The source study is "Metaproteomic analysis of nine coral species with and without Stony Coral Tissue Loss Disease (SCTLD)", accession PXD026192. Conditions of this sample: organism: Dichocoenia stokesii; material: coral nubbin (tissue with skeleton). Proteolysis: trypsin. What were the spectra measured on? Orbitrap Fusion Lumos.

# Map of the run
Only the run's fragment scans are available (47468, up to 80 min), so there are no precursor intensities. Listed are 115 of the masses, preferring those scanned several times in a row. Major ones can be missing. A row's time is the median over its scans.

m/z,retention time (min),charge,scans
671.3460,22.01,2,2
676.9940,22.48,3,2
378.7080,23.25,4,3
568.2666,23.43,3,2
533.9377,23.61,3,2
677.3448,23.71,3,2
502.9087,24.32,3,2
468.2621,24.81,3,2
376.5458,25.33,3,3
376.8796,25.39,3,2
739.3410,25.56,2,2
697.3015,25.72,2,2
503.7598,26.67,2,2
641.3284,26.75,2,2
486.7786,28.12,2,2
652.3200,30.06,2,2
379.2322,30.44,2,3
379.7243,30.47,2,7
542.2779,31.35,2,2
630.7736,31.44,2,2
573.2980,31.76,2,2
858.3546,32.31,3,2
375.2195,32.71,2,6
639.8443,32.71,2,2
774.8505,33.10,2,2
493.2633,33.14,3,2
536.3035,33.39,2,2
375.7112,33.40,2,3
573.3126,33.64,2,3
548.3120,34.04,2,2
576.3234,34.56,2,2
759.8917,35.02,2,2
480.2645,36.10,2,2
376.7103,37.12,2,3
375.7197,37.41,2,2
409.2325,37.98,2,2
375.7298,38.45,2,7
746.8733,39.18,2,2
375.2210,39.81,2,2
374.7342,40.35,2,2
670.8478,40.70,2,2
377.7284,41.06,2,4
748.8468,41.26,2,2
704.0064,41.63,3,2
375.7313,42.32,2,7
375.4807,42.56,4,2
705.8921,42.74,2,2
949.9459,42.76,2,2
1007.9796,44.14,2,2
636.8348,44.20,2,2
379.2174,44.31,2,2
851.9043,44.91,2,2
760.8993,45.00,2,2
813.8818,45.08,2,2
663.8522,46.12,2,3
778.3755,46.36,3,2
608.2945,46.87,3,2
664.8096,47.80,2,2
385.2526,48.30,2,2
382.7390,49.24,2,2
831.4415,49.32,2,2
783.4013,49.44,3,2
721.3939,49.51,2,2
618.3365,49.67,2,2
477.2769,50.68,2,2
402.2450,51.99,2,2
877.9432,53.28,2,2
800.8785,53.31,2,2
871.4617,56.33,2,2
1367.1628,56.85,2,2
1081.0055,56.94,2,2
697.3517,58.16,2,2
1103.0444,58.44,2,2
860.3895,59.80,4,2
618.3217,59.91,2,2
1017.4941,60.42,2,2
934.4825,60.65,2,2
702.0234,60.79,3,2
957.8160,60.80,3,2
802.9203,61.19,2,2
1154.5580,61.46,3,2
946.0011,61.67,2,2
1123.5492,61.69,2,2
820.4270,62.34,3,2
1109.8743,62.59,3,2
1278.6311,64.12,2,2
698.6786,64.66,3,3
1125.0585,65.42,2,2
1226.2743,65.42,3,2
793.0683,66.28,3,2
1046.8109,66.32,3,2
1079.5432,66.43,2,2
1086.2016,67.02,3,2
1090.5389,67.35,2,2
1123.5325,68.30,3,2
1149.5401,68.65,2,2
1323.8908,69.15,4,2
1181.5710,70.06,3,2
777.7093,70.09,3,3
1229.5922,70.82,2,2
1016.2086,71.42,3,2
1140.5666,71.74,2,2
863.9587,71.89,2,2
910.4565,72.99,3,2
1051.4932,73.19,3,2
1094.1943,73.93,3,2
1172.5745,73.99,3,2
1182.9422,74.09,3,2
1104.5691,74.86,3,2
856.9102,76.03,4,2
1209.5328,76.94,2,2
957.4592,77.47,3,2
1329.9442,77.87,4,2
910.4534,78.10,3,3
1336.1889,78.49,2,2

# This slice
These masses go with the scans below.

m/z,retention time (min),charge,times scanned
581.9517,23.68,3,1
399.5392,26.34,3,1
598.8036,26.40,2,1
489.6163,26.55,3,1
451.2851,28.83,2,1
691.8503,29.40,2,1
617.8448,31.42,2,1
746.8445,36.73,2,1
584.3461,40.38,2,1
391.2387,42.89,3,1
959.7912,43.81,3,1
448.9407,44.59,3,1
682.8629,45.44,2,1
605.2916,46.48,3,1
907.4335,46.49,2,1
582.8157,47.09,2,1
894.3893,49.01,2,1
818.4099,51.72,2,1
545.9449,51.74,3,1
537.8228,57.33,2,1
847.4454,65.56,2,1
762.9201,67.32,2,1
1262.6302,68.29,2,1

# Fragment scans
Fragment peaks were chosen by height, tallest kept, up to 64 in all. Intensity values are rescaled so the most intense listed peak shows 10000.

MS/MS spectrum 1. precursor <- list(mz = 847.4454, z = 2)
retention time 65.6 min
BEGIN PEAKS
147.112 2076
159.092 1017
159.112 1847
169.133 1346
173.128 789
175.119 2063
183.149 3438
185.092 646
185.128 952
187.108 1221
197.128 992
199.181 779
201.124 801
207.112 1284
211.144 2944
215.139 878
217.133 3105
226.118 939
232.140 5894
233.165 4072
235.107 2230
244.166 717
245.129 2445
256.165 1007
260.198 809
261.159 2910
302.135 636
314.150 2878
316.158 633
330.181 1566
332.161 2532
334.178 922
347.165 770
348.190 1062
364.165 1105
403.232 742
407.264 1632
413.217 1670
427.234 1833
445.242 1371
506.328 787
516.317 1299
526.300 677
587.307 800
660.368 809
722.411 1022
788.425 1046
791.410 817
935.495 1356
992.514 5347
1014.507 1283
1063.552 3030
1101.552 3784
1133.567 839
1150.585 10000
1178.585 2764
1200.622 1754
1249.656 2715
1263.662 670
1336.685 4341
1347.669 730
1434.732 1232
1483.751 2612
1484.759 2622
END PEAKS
Potential peptides:
  LPFSVSAGFQSLLDGR (90%)
Identified fragments:
- y1, 175.119
- y2, 232.140
- y3, 347.165
- y6, 660.368
- y7, 788.425
- y8, 935.495
- y9, 992.514
- y10, 1063.552
- y11, 1150.585
- y12, 1249.656
- y13, 1336.685
- y14, 1483.751
- b2, 211.144
- b4, 445.242
- y11-NH3, 1133.567
- b4-H2O, 427.234
- b5-H2O, 526.300
- a2, 183.149
- int. SV-CO, 159.112
- int. SL-CO, 173.128
- int. SV, 187.108
- int. SL, 201.124
- int. FS-CO, 207.112
- int. PF-CO, 217.133
- int. FS, 235.107
- int. PF, 245.129
- int. PFS-H2O, 314.150
- int. PFS, 332.161
- int. FSV, 334.178
- y14 isotope, 1484.759

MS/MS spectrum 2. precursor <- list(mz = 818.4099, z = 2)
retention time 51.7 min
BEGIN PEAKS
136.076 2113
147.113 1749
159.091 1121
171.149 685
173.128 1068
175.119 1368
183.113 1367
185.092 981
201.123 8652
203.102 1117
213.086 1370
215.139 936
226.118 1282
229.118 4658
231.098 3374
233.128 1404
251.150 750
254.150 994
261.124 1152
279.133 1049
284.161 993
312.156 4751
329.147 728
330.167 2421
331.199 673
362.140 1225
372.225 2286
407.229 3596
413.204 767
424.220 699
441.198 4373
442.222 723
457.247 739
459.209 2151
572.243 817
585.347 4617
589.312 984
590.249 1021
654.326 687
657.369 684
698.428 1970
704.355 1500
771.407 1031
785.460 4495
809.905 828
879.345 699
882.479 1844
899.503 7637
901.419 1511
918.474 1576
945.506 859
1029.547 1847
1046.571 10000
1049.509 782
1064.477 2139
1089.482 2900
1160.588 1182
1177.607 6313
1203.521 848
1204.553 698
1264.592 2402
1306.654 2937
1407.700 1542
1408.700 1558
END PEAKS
Potential peptides:
  DLTEMFNSLGRPQK (99%)
Identified fragments:
- y1, 147.113
- y3, 372.225
- y5, 585.347
- y6, 698.428
- y7, 785.460
- y8, 899.503
- y9, 1046.571
- y10, 1177.607
- y10++, 589.312
- y11, 1306.654
- y12, 1407.700
- y12++, 704.355
- b2, 229.118
- b3, 330.167
- b4, 459.209
- b5, 590.249
- b11, 1264.592
- y8-NH3, 882.479
- y9-NH3, 1029.547
- y10-NH3, 1160.588
- b3-H2O, 312.156
- b4-H2O, 441.198
- b5-H2O, 572.243
- a2, 201.123
- precursor-NH3++, 809.905
- int. TE-CO, 203.102
- int. TE-H2O, 213.086
- int. LT, 215.139
- int. PQ, 226.118
- int. TE, 231.098
- int. TEM, 362.140
- y12 isotope, 1408.700

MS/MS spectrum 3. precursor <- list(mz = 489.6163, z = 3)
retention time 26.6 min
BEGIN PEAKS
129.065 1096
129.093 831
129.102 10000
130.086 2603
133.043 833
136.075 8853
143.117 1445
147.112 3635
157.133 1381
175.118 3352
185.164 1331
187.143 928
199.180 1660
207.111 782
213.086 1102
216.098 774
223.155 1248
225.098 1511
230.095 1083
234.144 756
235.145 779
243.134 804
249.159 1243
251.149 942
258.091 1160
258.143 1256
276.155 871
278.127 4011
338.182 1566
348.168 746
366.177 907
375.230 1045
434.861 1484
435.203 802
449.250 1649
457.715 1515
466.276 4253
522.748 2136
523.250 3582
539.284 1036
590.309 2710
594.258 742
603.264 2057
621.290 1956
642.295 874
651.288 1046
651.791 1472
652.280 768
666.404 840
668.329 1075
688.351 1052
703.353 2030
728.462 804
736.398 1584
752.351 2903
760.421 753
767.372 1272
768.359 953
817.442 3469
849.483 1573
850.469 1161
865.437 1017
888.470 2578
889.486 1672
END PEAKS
Potential peptides:
  KISHLAGGISQVEK (99%)
Identified fragments:
- y1, 147.112
- y2, 276.155
- y3, 375.230
- y5, 590.309
- y7, 760.421
- y8, 817.442
- y9, 888.470
- b4, 466.276
- y1-H2O, 129.102
- y1-NH3, 130.086
- y2-H2O, 258.143
- b4-NH3, 449.250
- int. ISH, 338.182

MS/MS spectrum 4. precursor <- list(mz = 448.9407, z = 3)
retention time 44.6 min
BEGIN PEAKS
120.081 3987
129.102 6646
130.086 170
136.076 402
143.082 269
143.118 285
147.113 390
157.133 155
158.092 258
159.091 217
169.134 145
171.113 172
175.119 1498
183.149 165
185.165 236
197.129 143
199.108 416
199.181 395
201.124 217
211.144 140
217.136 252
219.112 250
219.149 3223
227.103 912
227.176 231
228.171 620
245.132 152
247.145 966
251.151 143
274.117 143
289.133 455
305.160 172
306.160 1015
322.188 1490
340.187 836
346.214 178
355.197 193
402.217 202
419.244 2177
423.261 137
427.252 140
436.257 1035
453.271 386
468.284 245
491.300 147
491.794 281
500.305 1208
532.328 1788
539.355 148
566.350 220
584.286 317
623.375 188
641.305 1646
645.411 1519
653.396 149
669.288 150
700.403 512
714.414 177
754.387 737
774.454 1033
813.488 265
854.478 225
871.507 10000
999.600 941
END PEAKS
Potential peptides:
  VFVKPEIIIMR (99%)
Identified fragments:
- y1, 175.119
- y2, 306.160
- y3, 419.244
- y4, 532.328
- y5, 645.411
- y6, 774.454
- y7, 871.507
- y7++, 436.257
- y8, 999.600
- y8++, 500.305
- y10++, 623.375
- b2, 247.145
- b3, 346.214
- b6, 700.403
- b7, 813.488
- y1-NH3, 158.092
- y2-NH3, 289.133
- y3-NH3, 402.217
- y7-NH3, 854.478
- y7-H2O++, 427.252
- y8-H2O++, 491.300
- y8-NH3++, 491.794
- a2, 219.149
- int. PE-CO, 199.108
- int. II-CO, 199.181
- int. IM-CO, 217.136
- int. PE, 227.103
- int. II, 227.176
- int. VK, 228.171
- int. IM, 245.132
- int. PEI, 340.187
- int. KPE, 355.197
- int. PEII, 453.271
- int. KPEI, 468.284
- imm F, 120.081

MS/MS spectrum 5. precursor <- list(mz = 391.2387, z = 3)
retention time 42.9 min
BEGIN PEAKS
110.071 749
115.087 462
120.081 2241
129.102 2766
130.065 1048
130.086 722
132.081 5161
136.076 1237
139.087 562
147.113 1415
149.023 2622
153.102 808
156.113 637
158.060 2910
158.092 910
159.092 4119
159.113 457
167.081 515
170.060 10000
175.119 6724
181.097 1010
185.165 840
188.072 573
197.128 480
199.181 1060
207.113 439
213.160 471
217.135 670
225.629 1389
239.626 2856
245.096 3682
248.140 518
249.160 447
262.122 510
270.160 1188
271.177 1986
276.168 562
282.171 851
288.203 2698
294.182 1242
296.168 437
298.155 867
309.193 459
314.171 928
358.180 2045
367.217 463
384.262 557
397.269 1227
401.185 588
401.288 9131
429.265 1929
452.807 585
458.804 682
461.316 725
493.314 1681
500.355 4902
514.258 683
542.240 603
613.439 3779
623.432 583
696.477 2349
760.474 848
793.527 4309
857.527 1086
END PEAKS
Potential peptides:
  WKPM(+15.99)LVILR (99%)
Identified fragments:
- y1, 175.119
- y2, 288.203
- y3, 401.288
- y4, 500.355
- y5, 613.439
- y6, 760.474
- y7, 857.527
- y7++, 429.265
- y8++, 493.314
- b2++, 158.092
- y2-NH3, 271.177
- y3-NH3, 384.262
- y6-CH4SO, 696.477
- y7-CH4SO, 793.527
- y7-CH4SO++, 397.269
- y8-CH4SO++, 461.316
- b2-NH3, 298.155
- b4-NH3, 542.240
- int. PM(+15.99)L, 358.180
- imm W, 159.092

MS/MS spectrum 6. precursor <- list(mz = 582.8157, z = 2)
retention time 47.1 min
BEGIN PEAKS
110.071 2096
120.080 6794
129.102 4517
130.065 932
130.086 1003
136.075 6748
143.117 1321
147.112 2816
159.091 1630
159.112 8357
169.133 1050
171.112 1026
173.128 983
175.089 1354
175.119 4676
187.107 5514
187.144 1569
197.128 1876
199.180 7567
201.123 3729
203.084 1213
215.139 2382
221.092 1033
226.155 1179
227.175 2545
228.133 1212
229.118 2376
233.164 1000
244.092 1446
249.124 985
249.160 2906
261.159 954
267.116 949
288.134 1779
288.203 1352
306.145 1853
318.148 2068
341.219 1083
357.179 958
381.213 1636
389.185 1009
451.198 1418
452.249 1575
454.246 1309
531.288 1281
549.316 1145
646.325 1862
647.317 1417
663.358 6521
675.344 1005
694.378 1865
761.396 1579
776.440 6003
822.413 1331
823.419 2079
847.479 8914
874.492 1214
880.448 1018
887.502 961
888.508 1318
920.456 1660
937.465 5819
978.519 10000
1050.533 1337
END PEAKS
Potential peptides:
  SVMAINNFLR (99%)
Identified fragments:
- y1, 175.119
- y2, 288.203
- y4, 549.316
- y5, 663.358
- y6, 776.440
- y7, 847.479
- y8, 978.519
- b2, 187.107
- b3, 318.148
- b4, 389.185
- y5-NH3, 646.325
- a2, 159.112
- int. MA-CO, 175.089
- int. MA, 203.084
- int. IN, 228.133
- int. FL-CO, 233.164
- int. FL, 261.159
- imm F, 120.080

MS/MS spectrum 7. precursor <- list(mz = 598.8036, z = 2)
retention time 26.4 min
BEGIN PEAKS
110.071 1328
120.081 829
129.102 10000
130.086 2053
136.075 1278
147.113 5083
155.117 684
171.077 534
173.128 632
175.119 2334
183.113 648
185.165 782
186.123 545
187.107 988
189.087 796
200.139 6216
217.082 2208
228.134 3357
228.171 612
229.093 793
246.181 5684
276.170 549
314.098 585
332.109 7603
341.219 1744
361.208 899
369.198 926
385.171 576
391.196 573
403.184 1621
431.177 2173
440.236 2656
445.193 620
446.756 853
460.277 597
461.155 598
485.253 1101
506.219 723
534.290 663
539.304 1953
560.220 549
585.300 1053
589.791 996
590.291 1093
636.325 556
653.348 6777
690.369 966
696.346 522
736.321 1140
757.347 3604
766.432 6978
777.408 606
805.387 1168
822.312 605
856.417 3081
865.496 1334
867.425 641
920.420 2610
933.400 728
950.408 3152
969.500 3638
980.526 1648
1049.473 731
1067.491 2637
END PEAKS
Potential peptides:
  TDDVLNVAGHR (99%)
Identified fragments:
- y1, 175.119
- y3, 369.198
- y4, 440.236
- y5, 539.304
- y6, 653.348
- y7, 766.432
- y8, 865.496
- y9, 980.526
- b2, 217.082
- b3, 332.109
- b4, 431.177
- y6-NH3, 636.325
- b3-H2O, 314.098
- b9-H2O, 867.425
- a2, 189.087
- a4, 403.184
- precursor-NH3++, 590.291
- int. VAG, 228.134
- imm H, 110.071

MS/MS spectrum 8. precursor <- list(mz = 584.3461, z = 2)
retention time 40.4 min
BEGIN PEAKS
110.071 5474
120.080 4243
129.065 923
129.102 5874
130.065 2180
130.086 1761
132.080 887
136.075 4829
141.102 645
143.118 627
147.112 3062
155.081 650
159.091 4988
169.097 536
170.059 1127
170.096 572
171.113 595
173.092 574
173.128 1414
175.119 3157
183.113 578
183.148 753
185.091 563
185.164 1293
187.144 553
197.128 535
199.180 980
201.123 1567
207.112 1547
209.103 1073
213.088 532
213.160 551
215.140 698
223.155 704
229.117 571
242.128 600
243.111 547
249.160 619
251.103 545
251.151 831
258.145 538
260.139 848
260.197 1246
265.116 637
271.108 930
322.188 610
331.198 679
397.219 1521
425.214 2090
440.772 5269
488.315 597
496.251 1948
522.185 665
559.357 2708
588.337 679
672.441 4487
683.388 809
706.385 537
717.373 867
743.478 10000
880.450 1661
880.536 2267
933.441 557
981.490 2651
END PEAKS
Potential peptides:
  SSLHAIASILR (99%)
Identified fragments:
- y1, 175.119
- y4, 488.315
- y5, 559.357
- y6, 672.441
- y7, 743.478
- y8, 880.536
- y8++, 440.772
- b4, 425.214
- b5, 496.251
- a4, 397.219
- int. LHA, 322.188
- imm H, 110.071

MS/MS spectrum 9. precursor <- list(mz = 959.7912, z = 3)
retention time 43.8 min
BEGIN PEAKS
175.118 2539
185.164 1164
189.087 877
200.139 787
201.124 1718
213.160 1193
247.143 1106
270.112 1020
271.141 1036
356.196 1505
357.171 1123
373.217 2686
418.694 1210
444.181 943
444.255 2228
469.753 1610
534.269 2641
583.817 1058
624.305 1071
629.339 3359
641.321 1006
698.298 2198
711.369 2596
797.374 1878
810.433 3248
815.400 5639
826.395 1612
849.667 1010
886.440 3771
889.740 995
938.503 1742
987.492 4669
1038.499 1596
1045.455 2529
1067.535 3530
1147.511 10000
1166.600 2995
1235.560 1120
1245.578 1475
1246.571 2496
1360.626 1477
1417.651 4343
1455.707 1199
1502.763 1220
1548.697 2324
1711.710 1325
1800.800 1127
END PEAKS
Potential peptides:
  AGIKPEDVQEVYMGNVC(+57.02)TAGEGQAPTR (99%)
Identified fragments:
- y1, 175.118
- y3, 373.217
- y4, 444.255
- y6, 629.339
- y8, 815.400
- y9, 886.440
- y10, 987.492
- y11, 1147.511
- y12, 1246.571
- y13, 1360.626
- y14, 1417.651
- y15, 1548.697
- b7, 711.369
- b8, 810.433
- b9, 938.503
- b9++, 469.753
- b10, 1067.535
- b10++, 534.269
- b11, 1166.600
- b11++, 583.817
- y3-NH3, 356.196
- y23-H2O++, 1245.578
- int. GNV, 271.141
- int. PEDVQE, 698.298

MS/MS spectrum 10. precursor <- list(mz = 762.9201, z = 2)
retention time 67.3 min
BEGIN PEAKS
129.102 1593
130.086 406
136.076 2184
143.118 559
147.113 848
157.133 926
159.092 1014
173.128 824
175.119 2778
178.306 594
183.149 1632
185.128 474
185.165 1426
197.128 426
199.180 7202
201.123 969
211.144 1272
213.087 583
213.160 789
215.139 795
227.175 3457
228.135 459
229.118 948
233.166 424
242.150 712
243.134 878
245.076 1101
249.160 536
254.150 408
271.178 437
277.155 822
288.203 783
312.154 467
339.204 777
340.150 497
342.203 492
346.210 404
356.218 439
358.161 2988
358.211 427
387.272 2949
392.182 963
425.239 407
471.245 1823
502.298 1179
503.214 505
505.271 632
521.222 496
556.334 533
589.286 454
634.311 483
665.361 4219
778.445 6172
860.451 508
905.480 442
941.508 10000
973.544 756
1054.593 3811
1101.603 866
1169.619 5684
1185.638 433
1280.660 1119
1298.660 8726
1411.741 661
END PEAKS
Potential peptides:
  LLEDLYLYDVLR (99%)
Identified fragments:
- y1, 175.119
- y2, 288.203
- y3, 387.272
- y4, 502.298
- y5, 665.361
- y6, 778.445
- y7, 941.508
- y8, 1054.593
- y9, 1169.619
- y10, 1298.660
- y11, 1411.741
- b2, 227.175
- b3, 356.218
- b4, 471.245
- y2-NH3, 271.178
- y10-H2O, 1280.660
- a2, 199.180
- int. VL-CO, 185.165
- int. DL-CO, 201.123
- int. VL, 213.160
- int. LE-CO, 215.139
- int. DL, 229.118
- int. LE, 243.134
- int. ED, 245.076
- int. LY-CO, 249.160
- int. LY, 277.155
- int. LED-H2O, 340.150
- int. LED, 358.161
- int. DLY, 392.182
- int. EDLY, 521.222
- imm Y, 136.076

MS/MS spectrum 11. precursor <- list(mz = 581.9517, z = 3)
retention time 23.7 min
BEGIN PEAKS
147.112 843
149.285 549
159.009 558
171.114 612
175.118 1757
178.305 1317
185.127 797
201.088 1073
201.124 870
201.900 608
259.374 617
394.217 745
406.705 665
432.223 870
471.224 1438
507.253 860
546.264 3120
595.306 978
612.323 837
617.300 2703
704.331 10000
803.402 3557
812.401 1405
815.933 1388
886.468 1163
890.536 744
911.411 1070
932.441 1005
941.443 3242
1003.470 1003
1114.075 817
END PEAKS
Potential peptides:
  KHQAFEAEVSANQER (99%)
Identified fragments:
- y1, 175.118
- y3, 432.223
- y4, 546.264
- y5, 617.300
- y6, 704.331
- y7, 803.402
- y8, 932.441
- y9, 1003.470
- b3, 394.217
- b5, 612.323
- b7, 812.401
- b7++, 406.705
- b8, 941.443
- b8++, 471.224
- b5-NH3, 595.306
- int. EA, 201.088

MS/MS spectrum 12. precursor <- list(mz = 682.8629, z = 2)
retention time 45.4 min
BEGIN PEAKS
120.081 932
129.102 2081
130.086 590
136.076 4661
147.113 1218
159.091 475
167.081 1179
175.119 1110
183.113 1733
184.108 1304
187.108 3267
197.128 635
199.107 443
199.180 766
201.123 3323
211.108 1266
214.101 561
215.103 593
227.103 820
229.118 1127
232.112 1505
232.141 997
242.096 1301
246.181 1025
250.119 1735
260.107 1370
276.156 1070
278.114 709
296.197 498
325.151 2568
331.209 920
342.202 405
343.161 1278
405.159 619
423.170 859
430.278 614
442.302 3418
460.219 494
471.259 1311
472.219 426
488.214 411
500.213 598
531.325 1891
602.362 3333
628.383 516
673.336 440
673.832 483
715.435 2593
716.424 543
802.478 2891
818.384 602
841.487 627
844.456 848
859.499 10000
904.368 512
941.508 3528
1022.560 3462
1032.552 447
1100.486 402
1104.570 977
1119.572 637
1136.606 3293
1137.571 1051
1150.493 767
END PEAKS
Potential peptides:
  DINYGSLATVVGR (99%)
Identified fragments:
- y1, 175.119
- y2, 232.141
- y3, 331.209
- y4, 430.278
- y5, 531.325
- y6, 602.362
- y8, 802.478
- y9, 859.499
- y10, 1022.560
- y11, 1136.606
- b2, 229.118
- b3, 343.161
- y9-H2O, 841.487
- y11-NH3, 1119.572
- b2-H2O, 211.108
- b3-H2O, 325.151
- b4-H2O, 488.214
- a2, 201.123
- int. NY-CO, 250.119
- int. NY, 278.114
- imm Y, 136.076

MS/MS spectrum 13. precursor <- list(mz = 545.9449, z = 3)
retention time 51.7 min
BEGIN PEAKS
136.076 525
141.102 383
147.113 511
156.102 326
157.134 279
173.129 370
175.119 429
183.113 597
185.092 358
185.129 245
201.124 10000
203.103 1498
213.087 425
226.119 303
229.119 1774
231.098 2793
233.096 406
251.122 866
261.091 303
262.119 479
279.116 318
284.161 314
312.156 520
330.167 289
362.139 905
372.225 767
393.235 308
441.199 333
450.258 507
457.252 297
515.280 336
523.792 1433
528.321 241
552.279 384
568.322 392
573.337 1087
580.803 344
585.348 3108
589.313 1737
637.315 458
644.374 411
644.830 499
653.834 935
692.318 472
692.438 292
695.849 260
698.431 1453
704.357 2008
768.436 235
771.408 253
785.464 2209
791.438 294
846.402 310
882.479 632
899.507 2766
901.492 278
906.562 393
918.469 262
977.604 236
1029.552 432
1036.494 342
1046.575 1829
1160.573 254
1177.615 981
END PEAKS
The same neutral mass as scan 2, in a different charge state and at about the same time. Recurring here: that scan's y5, y6, y7, y8, y9, y10, y10++ and y12++.
Potential peptides:
  DLTEMFNSLGRPQK (99%)
Identified fragments:
- y1, 147.113
- y3, 372.225
- y4, 528.321
- y5, 585.348
- y6, 698.431
- y7, 785.464
- y7++, 393.235
- y8, 899.507
- y8++, 450.258
- y9, 1046.575
- y9++, 523.792
- y10, 1177.615
- y10++, 589.313
- y11++, 653.834
- y12++, 704.357
- b2, 229.119
- b3, 330.167
- y5-NH3, 568.322
- y7-NH3, 768.436
- y8-NH3, 882.479
- y9-NH3, 1029.552
- y9-NH3++, 515.280
- y10-NH3++, 580.803
- y11-H2O++, 644.830
- y12-NH3++, 695.849
- b3-H2O, 312.156
- b4-H2O, 441.199
- a2, 201.124
- int. TE-CO, 203.103
- int. TE-H2O, 213.087
- int. PQ, 226.119
- int. TE, 231.098
- int. EM-CO, 233.096
- int. MF-CO, 251.122
- int. EM, 261.091
- int. FN, 262.119
- int. MF, 279.116
- int. TEM, 362.139

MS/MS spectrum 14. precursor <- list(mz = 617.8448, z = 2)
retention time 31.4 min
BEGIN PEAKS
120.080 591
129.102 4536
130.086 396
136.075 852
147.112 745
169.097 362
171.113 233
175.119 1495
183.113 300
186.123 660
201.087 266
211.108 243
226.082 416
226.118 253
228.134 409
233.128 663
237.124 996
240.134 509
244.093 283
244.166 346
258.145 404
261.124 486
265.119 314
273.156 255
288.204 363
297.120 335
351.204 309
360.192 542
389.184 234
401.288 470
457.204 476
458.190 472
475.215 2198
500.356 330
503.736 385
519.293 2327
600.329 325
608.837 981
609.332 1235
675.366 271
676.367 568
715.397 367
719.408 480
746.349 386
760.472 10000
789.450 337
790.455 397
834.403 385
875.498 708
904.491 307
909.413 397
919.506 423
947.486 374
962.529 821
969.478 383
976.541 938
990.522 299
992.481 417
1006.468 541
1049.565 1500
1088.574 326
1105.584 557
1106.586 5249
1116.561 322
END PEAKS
Potential peptides:
  KGSSDPYVILR (99%)
Identified fragments:
- y1, 175.119
- y2, 288.204
- y3, 401.288
- y4, 500.356
- y6, 760.472
- y7, 875.498
- y8, 962.529
- y9, 1049.565
- y10, 1106.586
- b2, 186.123
- b3, 273.156
- b4, 360.192
- b5, 475.215
- b8, 834.403
- b9, 947.486
- y10-H2O, 1088.574
- b2-NH3, 169.097
- b5-H2O, 457.204
- b5-NH3, 458.190
- precursor-H2O++, 608.837
- precursor-NH3++, 609.332
- int. PY-CO, 233.128
- int. PY, 261.124
- imm Y, 136.075

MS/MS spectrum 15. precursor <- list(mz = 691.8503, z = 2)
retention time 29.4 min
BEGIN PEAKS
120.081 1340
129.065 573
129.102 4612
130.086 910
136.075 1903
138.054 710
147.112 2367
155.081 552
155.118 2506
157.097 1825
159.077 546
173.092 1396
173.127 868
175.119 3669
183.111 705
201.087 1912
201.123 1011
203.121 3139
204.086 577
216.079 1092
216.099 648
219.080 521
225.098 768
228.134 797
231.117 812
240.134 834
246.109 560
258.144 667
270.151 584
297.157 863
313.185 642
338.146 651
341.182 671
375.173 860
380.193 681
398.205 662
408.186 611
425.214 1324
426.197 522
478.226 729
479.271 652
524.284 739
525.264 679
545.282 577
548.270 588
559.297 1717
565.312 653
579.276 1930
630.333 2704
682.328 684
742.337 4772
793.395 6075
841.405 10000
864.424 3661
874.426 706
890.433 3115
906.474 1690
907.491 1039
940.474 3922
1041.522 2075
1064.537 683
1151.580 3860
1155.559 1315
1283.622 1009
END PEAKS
Potential peptides:
  VMSGTIYAGQQAR picked at isotope +1 (99%)
Identified fragments:
- y1, 175.119
- y5, 559.297
- y6, 630.333
- y7, 793.395
- y8, 906.474
- y10, 1064.537
- y11, 1151.580
- b2, 231.117
- b4, 375.173
- a2, 203.121
- int. SGT, 246.109
- imm Y, 136.075

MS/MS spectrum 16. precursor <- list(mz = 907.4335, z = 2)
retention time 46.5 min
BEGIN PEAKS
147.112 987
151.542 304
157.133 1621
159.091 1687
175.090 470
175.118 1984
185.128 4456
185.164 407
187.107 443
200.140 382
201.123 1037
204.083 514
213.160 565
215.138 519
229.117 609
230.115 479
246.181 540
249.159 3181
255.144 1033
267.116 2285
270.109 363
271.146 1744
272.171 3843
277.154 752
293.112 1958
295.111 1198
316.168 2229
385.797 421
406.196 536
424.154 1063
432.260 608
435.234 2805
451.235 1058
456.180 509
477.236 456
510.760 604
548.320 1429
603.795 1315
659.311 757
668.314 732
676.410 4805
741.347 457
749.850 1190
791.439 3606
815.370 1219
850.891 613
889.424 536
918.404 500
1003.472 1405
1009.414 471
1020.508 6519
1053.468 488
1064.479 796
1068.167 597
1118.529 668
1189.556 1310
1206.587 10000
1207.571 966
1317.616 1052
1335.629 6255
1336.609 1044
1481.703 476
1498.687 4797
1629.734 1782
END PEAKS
Potential peptides:
  LAMYEWNDDKLYPR (99%)
Identified fragments:
- y1, 175.118
- y2, 272.171
- y3, 435.234
- y4, 548.320
- y5, 676.410
- y6, 791.439
- y8, 1020.508
- y8++, 510.760
- y9, 1206.587
- y9++, 603.795
- y10, 1335.629
- y10++, 668.314
- y11, 1498.687
- y11++, 749.850
- y12, 1629.734
- y12++, 815.370
- y13++, 850.891
- b2, 185.128
- b3, 316.168
- y2-NH3, 255.144
- y8-NH3, 1003.472
- y9-NH3, 1189.556
- y10-H2O, 1317.616
- y10-H2O++, 659.311
- a2, 157.133
- int. LY-CO, 249.159
- int. MY-CO, 267.116
- int. LY, 277.154
- int. YE, 293.112
- int. MY, 295.111
- int. MYE, 424.154
- imm W, 159.091

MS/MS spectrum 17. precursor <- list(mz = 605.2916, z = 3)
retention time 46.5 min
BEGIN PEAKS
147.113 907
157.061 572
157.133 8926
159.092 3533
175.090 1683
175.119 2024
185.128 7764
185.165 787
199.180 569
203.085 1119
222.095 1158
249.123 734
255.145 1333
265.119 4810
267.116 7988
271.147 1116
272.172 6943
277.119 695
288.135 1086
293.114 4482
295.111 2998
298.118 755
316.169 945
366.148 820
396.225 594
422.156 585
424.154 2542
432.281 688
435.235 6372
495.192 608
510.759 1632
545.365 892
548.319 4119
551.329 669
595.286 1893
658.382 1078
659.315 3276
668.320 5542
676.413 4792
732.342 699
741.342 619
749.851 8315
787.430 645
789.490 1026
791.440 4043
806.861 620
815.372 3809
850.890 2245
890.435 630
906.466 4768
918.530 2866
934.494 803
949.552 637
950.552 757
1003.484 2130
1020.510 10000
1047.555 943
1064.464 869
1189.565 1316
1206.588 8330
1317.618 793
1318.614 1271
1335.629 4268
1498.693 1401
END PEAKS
Same neutral mass as scan 16, at another charge and at about the same time. Shared peaks include scan 16's y8++, y9, y10, y10++, y11, y11++, y12++ and y13++.
Potential peptides:
  LAMYEWNDDKLYPR (99%)
Identified fragments:
- y1, 175.119
- y2, 272.172
- y3, 435.235
- y4, 548.319
- y5, 676.413
- y6, 791.440
- y6++, 396.225
- y7, 906.466
- y8, 1020.510
- y8++, 510.759
- y9, 1206.588
- y10, 1335.629
- y10++, 668.320
- y11, 1498.693
- y11++, 749.851
- y12++, 815.372
- y13++, 850.890
- b2, 185.128
- b3, 316.169
- y2-NH3, 255.145
- y8-NH3, 1003.484
- y9-NH3, 1189.565
- y9-NH3++, 595.286
- y10-H2O, 1317.618
- y10-NH3, 1318.614
- y10-H2O++, 659.315
- y11-NH3++, 741.342
- y12-NH3++, 806.861
- a2, 157.133
- int. AM-CO, 175.090
- int. AM, 203.085
- int. YE-CO, 265.119
- int. MY-CO, 267.116
- int. YE, 293.114
- int. MY, 295.111
- int. AMY, 366.148
- int. MYE, 424.154
- int. AMYE, 495.192
- imm W, 159.092

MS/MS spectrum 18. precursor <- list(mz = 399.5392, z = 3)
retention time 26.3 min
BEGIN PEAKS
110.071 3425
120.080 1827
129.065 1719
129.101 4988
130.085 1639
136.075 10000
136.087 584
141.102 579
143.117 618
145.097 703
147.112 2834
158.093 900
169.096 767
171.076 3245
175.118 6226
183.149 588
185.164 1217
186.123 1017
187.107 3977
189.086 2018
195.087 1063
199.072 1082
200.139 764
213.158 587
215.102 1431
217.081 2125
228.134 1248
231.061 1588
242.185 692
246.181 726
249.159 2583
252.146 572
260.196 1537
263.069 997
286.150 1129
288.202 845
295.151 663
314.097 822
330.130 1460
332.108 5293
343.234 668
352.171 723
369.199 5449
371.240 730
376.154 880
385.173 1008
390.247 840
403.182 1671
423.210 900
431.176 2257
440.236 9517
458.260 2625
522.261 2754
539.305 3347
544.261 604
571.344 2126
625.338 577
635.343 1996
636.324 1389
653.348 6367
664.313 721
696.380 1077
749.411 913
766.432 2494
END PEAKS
The same neutral mass as scan 7, in a different charge state and at about the same time. Shared peaks include scan 7's b3, b4, y1, y3, y4, y5, y6 and y7.
Potential peptides:
  TDDVLNVAGHR (99%)
Identified fragments:
- y1, 175.118
- y3, 369.199
- y4, 440.236
- y5, 539.305
- y6, 653.348
- y7, 766.432
- b2, 217.081
- b3, 332.108
- b4, 431.176
- b5, 544.261
- y1-NH3, 158.093
- y2-NH3, 295.151
- y3-NH3, 352.171
- y4-NH3, 423.210
- y6-NH3, 636.324
- y7-NH3, 749.411
- b2-H2O, 199.072
- b3-H2O, 314.097
- a2, 189.086
- a4, 403.182
- int. AG, 129.065
- int. VL-CO, 185.164
- int. DV-CO, 187.107
- int. GH, 195.087
- int. LN-CO, 200.139
- int. VL, 213.158
- int. DV, 215.102
- int. LN, 228.134
- int. DD, 231.061
- int. DDV, 330.130
- imm H, 110.071

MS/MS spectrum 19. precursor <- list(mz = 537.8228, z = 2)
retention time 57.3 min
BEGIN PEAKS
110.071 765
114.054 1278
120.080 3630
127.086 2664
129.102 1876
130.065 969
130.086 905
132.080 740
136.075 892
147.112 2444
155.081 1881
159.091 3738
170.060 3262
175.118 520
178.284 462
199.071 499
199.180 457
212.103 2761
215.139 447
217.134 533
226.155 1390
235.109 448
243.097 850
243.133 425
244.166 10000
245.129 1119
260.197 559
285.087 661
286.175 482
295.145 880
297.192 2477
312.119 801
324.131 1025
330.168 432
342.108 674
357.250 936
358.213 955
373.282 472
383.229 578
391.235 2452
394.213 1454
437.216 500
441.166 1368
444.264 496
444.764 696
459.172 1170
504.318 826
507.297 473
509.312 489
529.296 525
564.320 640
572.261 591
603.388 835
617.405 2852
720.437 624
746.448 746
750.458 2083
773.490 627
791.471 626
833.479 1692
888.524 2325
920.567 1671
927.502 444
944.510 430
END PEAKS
Potential peptides:
  GPGLFFVLPK (99%)
Identified fragments:
- y1, 147.112
- y2, 244.166
- y3, 357.250
- y5, 603.388
- y6, 750.458
- y8, 920.567
- y9++, 509.312
- b2, 155.081
- b3, 212.103
- y1-H2O, 129.102
- y1-NH3, 130.086
- y2-H2O, 226.155
- a2, 127.086
- int. FFV, 394.213
- int. LFFV, 507.297
- imm F, 120.080
Likely interfering peptide: WDGVPFILK (2+, m/z 537.80): y2 260.197, y3 373.282, y5 617.405, y7 773.490, y8 888.524

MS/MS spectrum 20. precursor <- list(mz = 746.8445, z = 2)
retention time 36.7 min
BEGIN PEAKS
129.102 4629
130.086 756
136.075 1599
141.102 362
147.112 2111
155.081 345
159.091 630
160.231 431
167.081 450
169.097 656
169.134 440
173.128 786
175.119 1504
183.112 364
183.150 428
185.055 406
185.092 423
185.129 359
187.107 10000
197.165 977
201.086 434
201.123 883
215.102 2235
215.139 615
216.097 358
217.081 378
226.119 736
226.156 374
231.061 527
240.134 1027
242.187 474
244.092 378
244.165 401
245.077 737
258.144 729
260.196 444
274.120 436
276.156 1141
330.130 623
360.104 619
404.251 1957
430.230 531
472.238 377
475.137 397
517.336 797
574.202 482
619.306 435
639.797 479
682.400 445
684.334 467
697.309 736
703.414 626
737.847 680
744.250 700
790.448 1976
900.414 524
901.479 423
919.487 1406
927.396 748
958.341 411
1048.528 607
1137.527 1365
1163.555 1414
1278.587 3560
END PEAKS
Potential peptides:
  DVDDEESWIKEK (99%)
Identified fragments:
- y1, 147.112
- y2, 276.156
- y3, 404.251
- y4, 517.336
- y5, 703.414
- y6, 790.448
- y7, 919.487
- y8, 1048.528
- y9, 1163.555
- y10, 1278.587
- y10++, 639.797
- b2, 215.102
- b3, 330.130
- b5, 574.202
- y1-H2O, 129.102
- y1-NH3, 130.086
- y2-H2O, 258.144
- y7-H2O, 901.479
- b8-H2O, 958.341
- a2, 187.107
- precursor-H2O++, 737.847
- int. ES, 217.081
- int. DD, 231.061
- int. IK, 242.187
- int. DE, 245.077
- int. SW, 274.120
- int. DDE, 360.104
- imm W, 159.091

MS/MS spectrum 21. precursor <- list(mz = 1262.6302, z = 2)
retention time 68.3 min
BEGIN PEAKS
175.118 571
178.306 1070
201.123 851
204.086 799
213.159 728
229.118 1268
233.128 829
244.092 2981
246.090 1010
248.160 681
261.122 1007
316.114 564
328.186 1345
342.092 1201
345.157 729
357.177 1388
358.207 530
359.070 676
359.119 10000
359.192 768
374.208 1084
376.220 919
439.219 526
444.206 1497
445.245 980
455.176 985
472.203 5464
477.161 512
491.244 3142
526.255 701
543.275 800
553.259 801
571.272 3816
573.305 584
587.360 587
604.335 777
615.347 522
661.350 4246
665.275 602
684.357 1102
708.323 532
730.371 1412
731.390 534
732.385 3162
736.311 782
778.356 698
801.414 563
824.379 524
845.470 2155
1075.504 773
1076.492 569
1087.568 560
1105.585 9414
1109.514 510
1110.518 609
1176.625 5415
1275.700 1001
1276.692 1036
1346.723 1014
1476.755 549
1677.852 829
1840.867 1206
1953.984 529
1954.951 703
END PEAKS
Potential peptides: no peptide assigned

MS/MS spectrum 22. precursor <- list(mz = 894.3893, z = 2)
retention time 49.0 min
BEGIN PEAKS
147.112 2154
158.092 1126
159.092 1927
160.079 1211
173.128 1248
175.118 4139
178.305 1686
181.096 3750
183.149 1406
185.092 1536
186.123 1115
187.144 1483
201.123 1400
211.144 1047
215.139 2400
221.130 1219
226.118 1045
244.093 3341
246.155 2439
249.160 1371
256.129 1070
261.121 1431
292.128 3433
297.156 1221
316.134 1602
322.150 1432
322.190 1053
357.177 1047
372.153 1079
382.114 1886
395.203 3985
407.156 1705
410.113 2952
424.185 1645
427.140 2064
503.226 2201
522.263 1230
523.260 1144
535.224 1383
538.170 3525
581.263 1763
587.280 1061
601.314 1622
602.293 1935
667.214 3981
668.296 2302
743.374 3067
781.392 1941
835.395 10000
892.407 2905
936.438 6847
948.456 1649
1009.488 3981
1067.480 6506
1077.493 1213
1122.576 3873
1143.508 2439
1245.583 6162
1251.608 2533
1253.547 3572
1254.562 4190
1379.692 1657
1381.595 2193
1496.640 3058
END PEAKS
Potential peptides:
  YQDQWMTPSEFEAR (99%)
Identified fragments:
- y1, 175.118
- y2, 246.155
- y4, 522.263
- y7, 835.395
- y8, 936.438
- y9, 1067.480
- y10, 1253.547
- y11, 1381.595
- y12, 1496.640
- b2, 292.128
- b3, 407.156
- y1-NH3, 158.092
- imm W, 159.092

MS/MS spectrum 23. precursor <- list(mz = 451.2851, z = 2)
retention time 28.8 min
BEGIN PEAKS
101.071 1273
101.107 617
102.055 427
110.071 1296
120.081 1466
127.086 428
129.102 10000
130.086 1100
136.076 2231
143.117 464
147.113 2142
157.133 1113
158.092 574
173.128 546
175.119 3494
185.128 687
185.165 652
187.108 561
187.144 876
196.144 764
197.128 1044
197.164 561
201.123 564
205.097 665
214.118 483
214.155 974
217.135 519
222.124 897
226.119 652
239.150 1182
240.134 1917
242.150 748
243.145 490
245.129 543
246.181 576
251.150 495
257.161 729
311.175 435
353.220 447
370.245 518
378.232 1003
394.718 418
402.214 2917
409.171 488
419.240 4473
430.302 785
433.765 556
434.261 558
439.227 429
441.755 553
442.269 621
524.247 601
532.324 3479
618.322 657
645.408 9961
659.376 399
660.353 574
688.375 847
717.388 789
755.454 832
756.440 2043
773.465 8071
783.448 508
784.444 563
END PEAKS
Potential peptides:
  KQIIPFR (99%)
Identified fragments:
- y1, 175.119
- y3, 419.240
- y4, 532.324
- y5, 645.408
- y6, 773.465
- b2, 257.161
- b3, 370.245
- y1-NH3, 158.092
- y3-NH3, 402.214
- y6-NH3, 756.440
- b2-H2O, 239.150
- b2-NH3, 240.134
- b3-NH3, 353.220
- a1, 101.107
- int. QI-CO, 214.155
- int. PF-CO, 217.135
- int. QI, 242.150
- int. PF, 245.129
- imm Q, 101.071
- imm F, 120.081

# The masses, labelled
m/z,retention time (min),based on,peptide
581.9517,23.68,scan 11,KHQAFEAEVSANQER
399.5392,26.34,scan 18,TDDVLNVAGHR
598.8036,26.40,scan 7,TDDVLNVAGHR
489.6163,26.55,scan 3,KISHLAGGISQVEK
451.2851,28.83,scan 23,KQIIPFR
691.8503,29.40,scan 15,VMSGTIYAGQQAR picked at isotope +1
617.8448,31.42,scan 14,KGSSDPYVILR
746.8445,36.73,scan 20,DVDDEESWIKEK
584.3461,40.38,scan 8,SSLHAIASILR
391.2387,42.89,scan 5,WKPM(+15.99)LVILR
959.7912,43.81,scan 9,AGIKPEDVQEVYMGNVC(+57.02)TAGEGQAPTR
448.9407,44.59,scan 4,VFVKPEIIIMR
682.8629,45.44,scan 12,DINYGSLATVVGR
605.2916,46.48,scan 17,LAMYEWNDDKLYPR
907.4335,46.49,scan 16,LAMYEWNDDKLYPR
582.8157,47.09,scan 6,SVMAINNFLR
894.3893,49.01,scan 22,YQDQWMTPSEFEAR
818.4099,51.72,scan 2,DLTEMFNSLGRPQK
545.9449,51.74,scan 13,DLTEMFNSLGRPQK
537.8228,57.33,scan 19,GPGLFFVLPK
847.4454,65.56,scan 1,LPFSVSAGFQSLLDGR
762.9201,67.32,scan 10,LLEDLYLYDVLR
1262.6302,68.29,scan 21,no label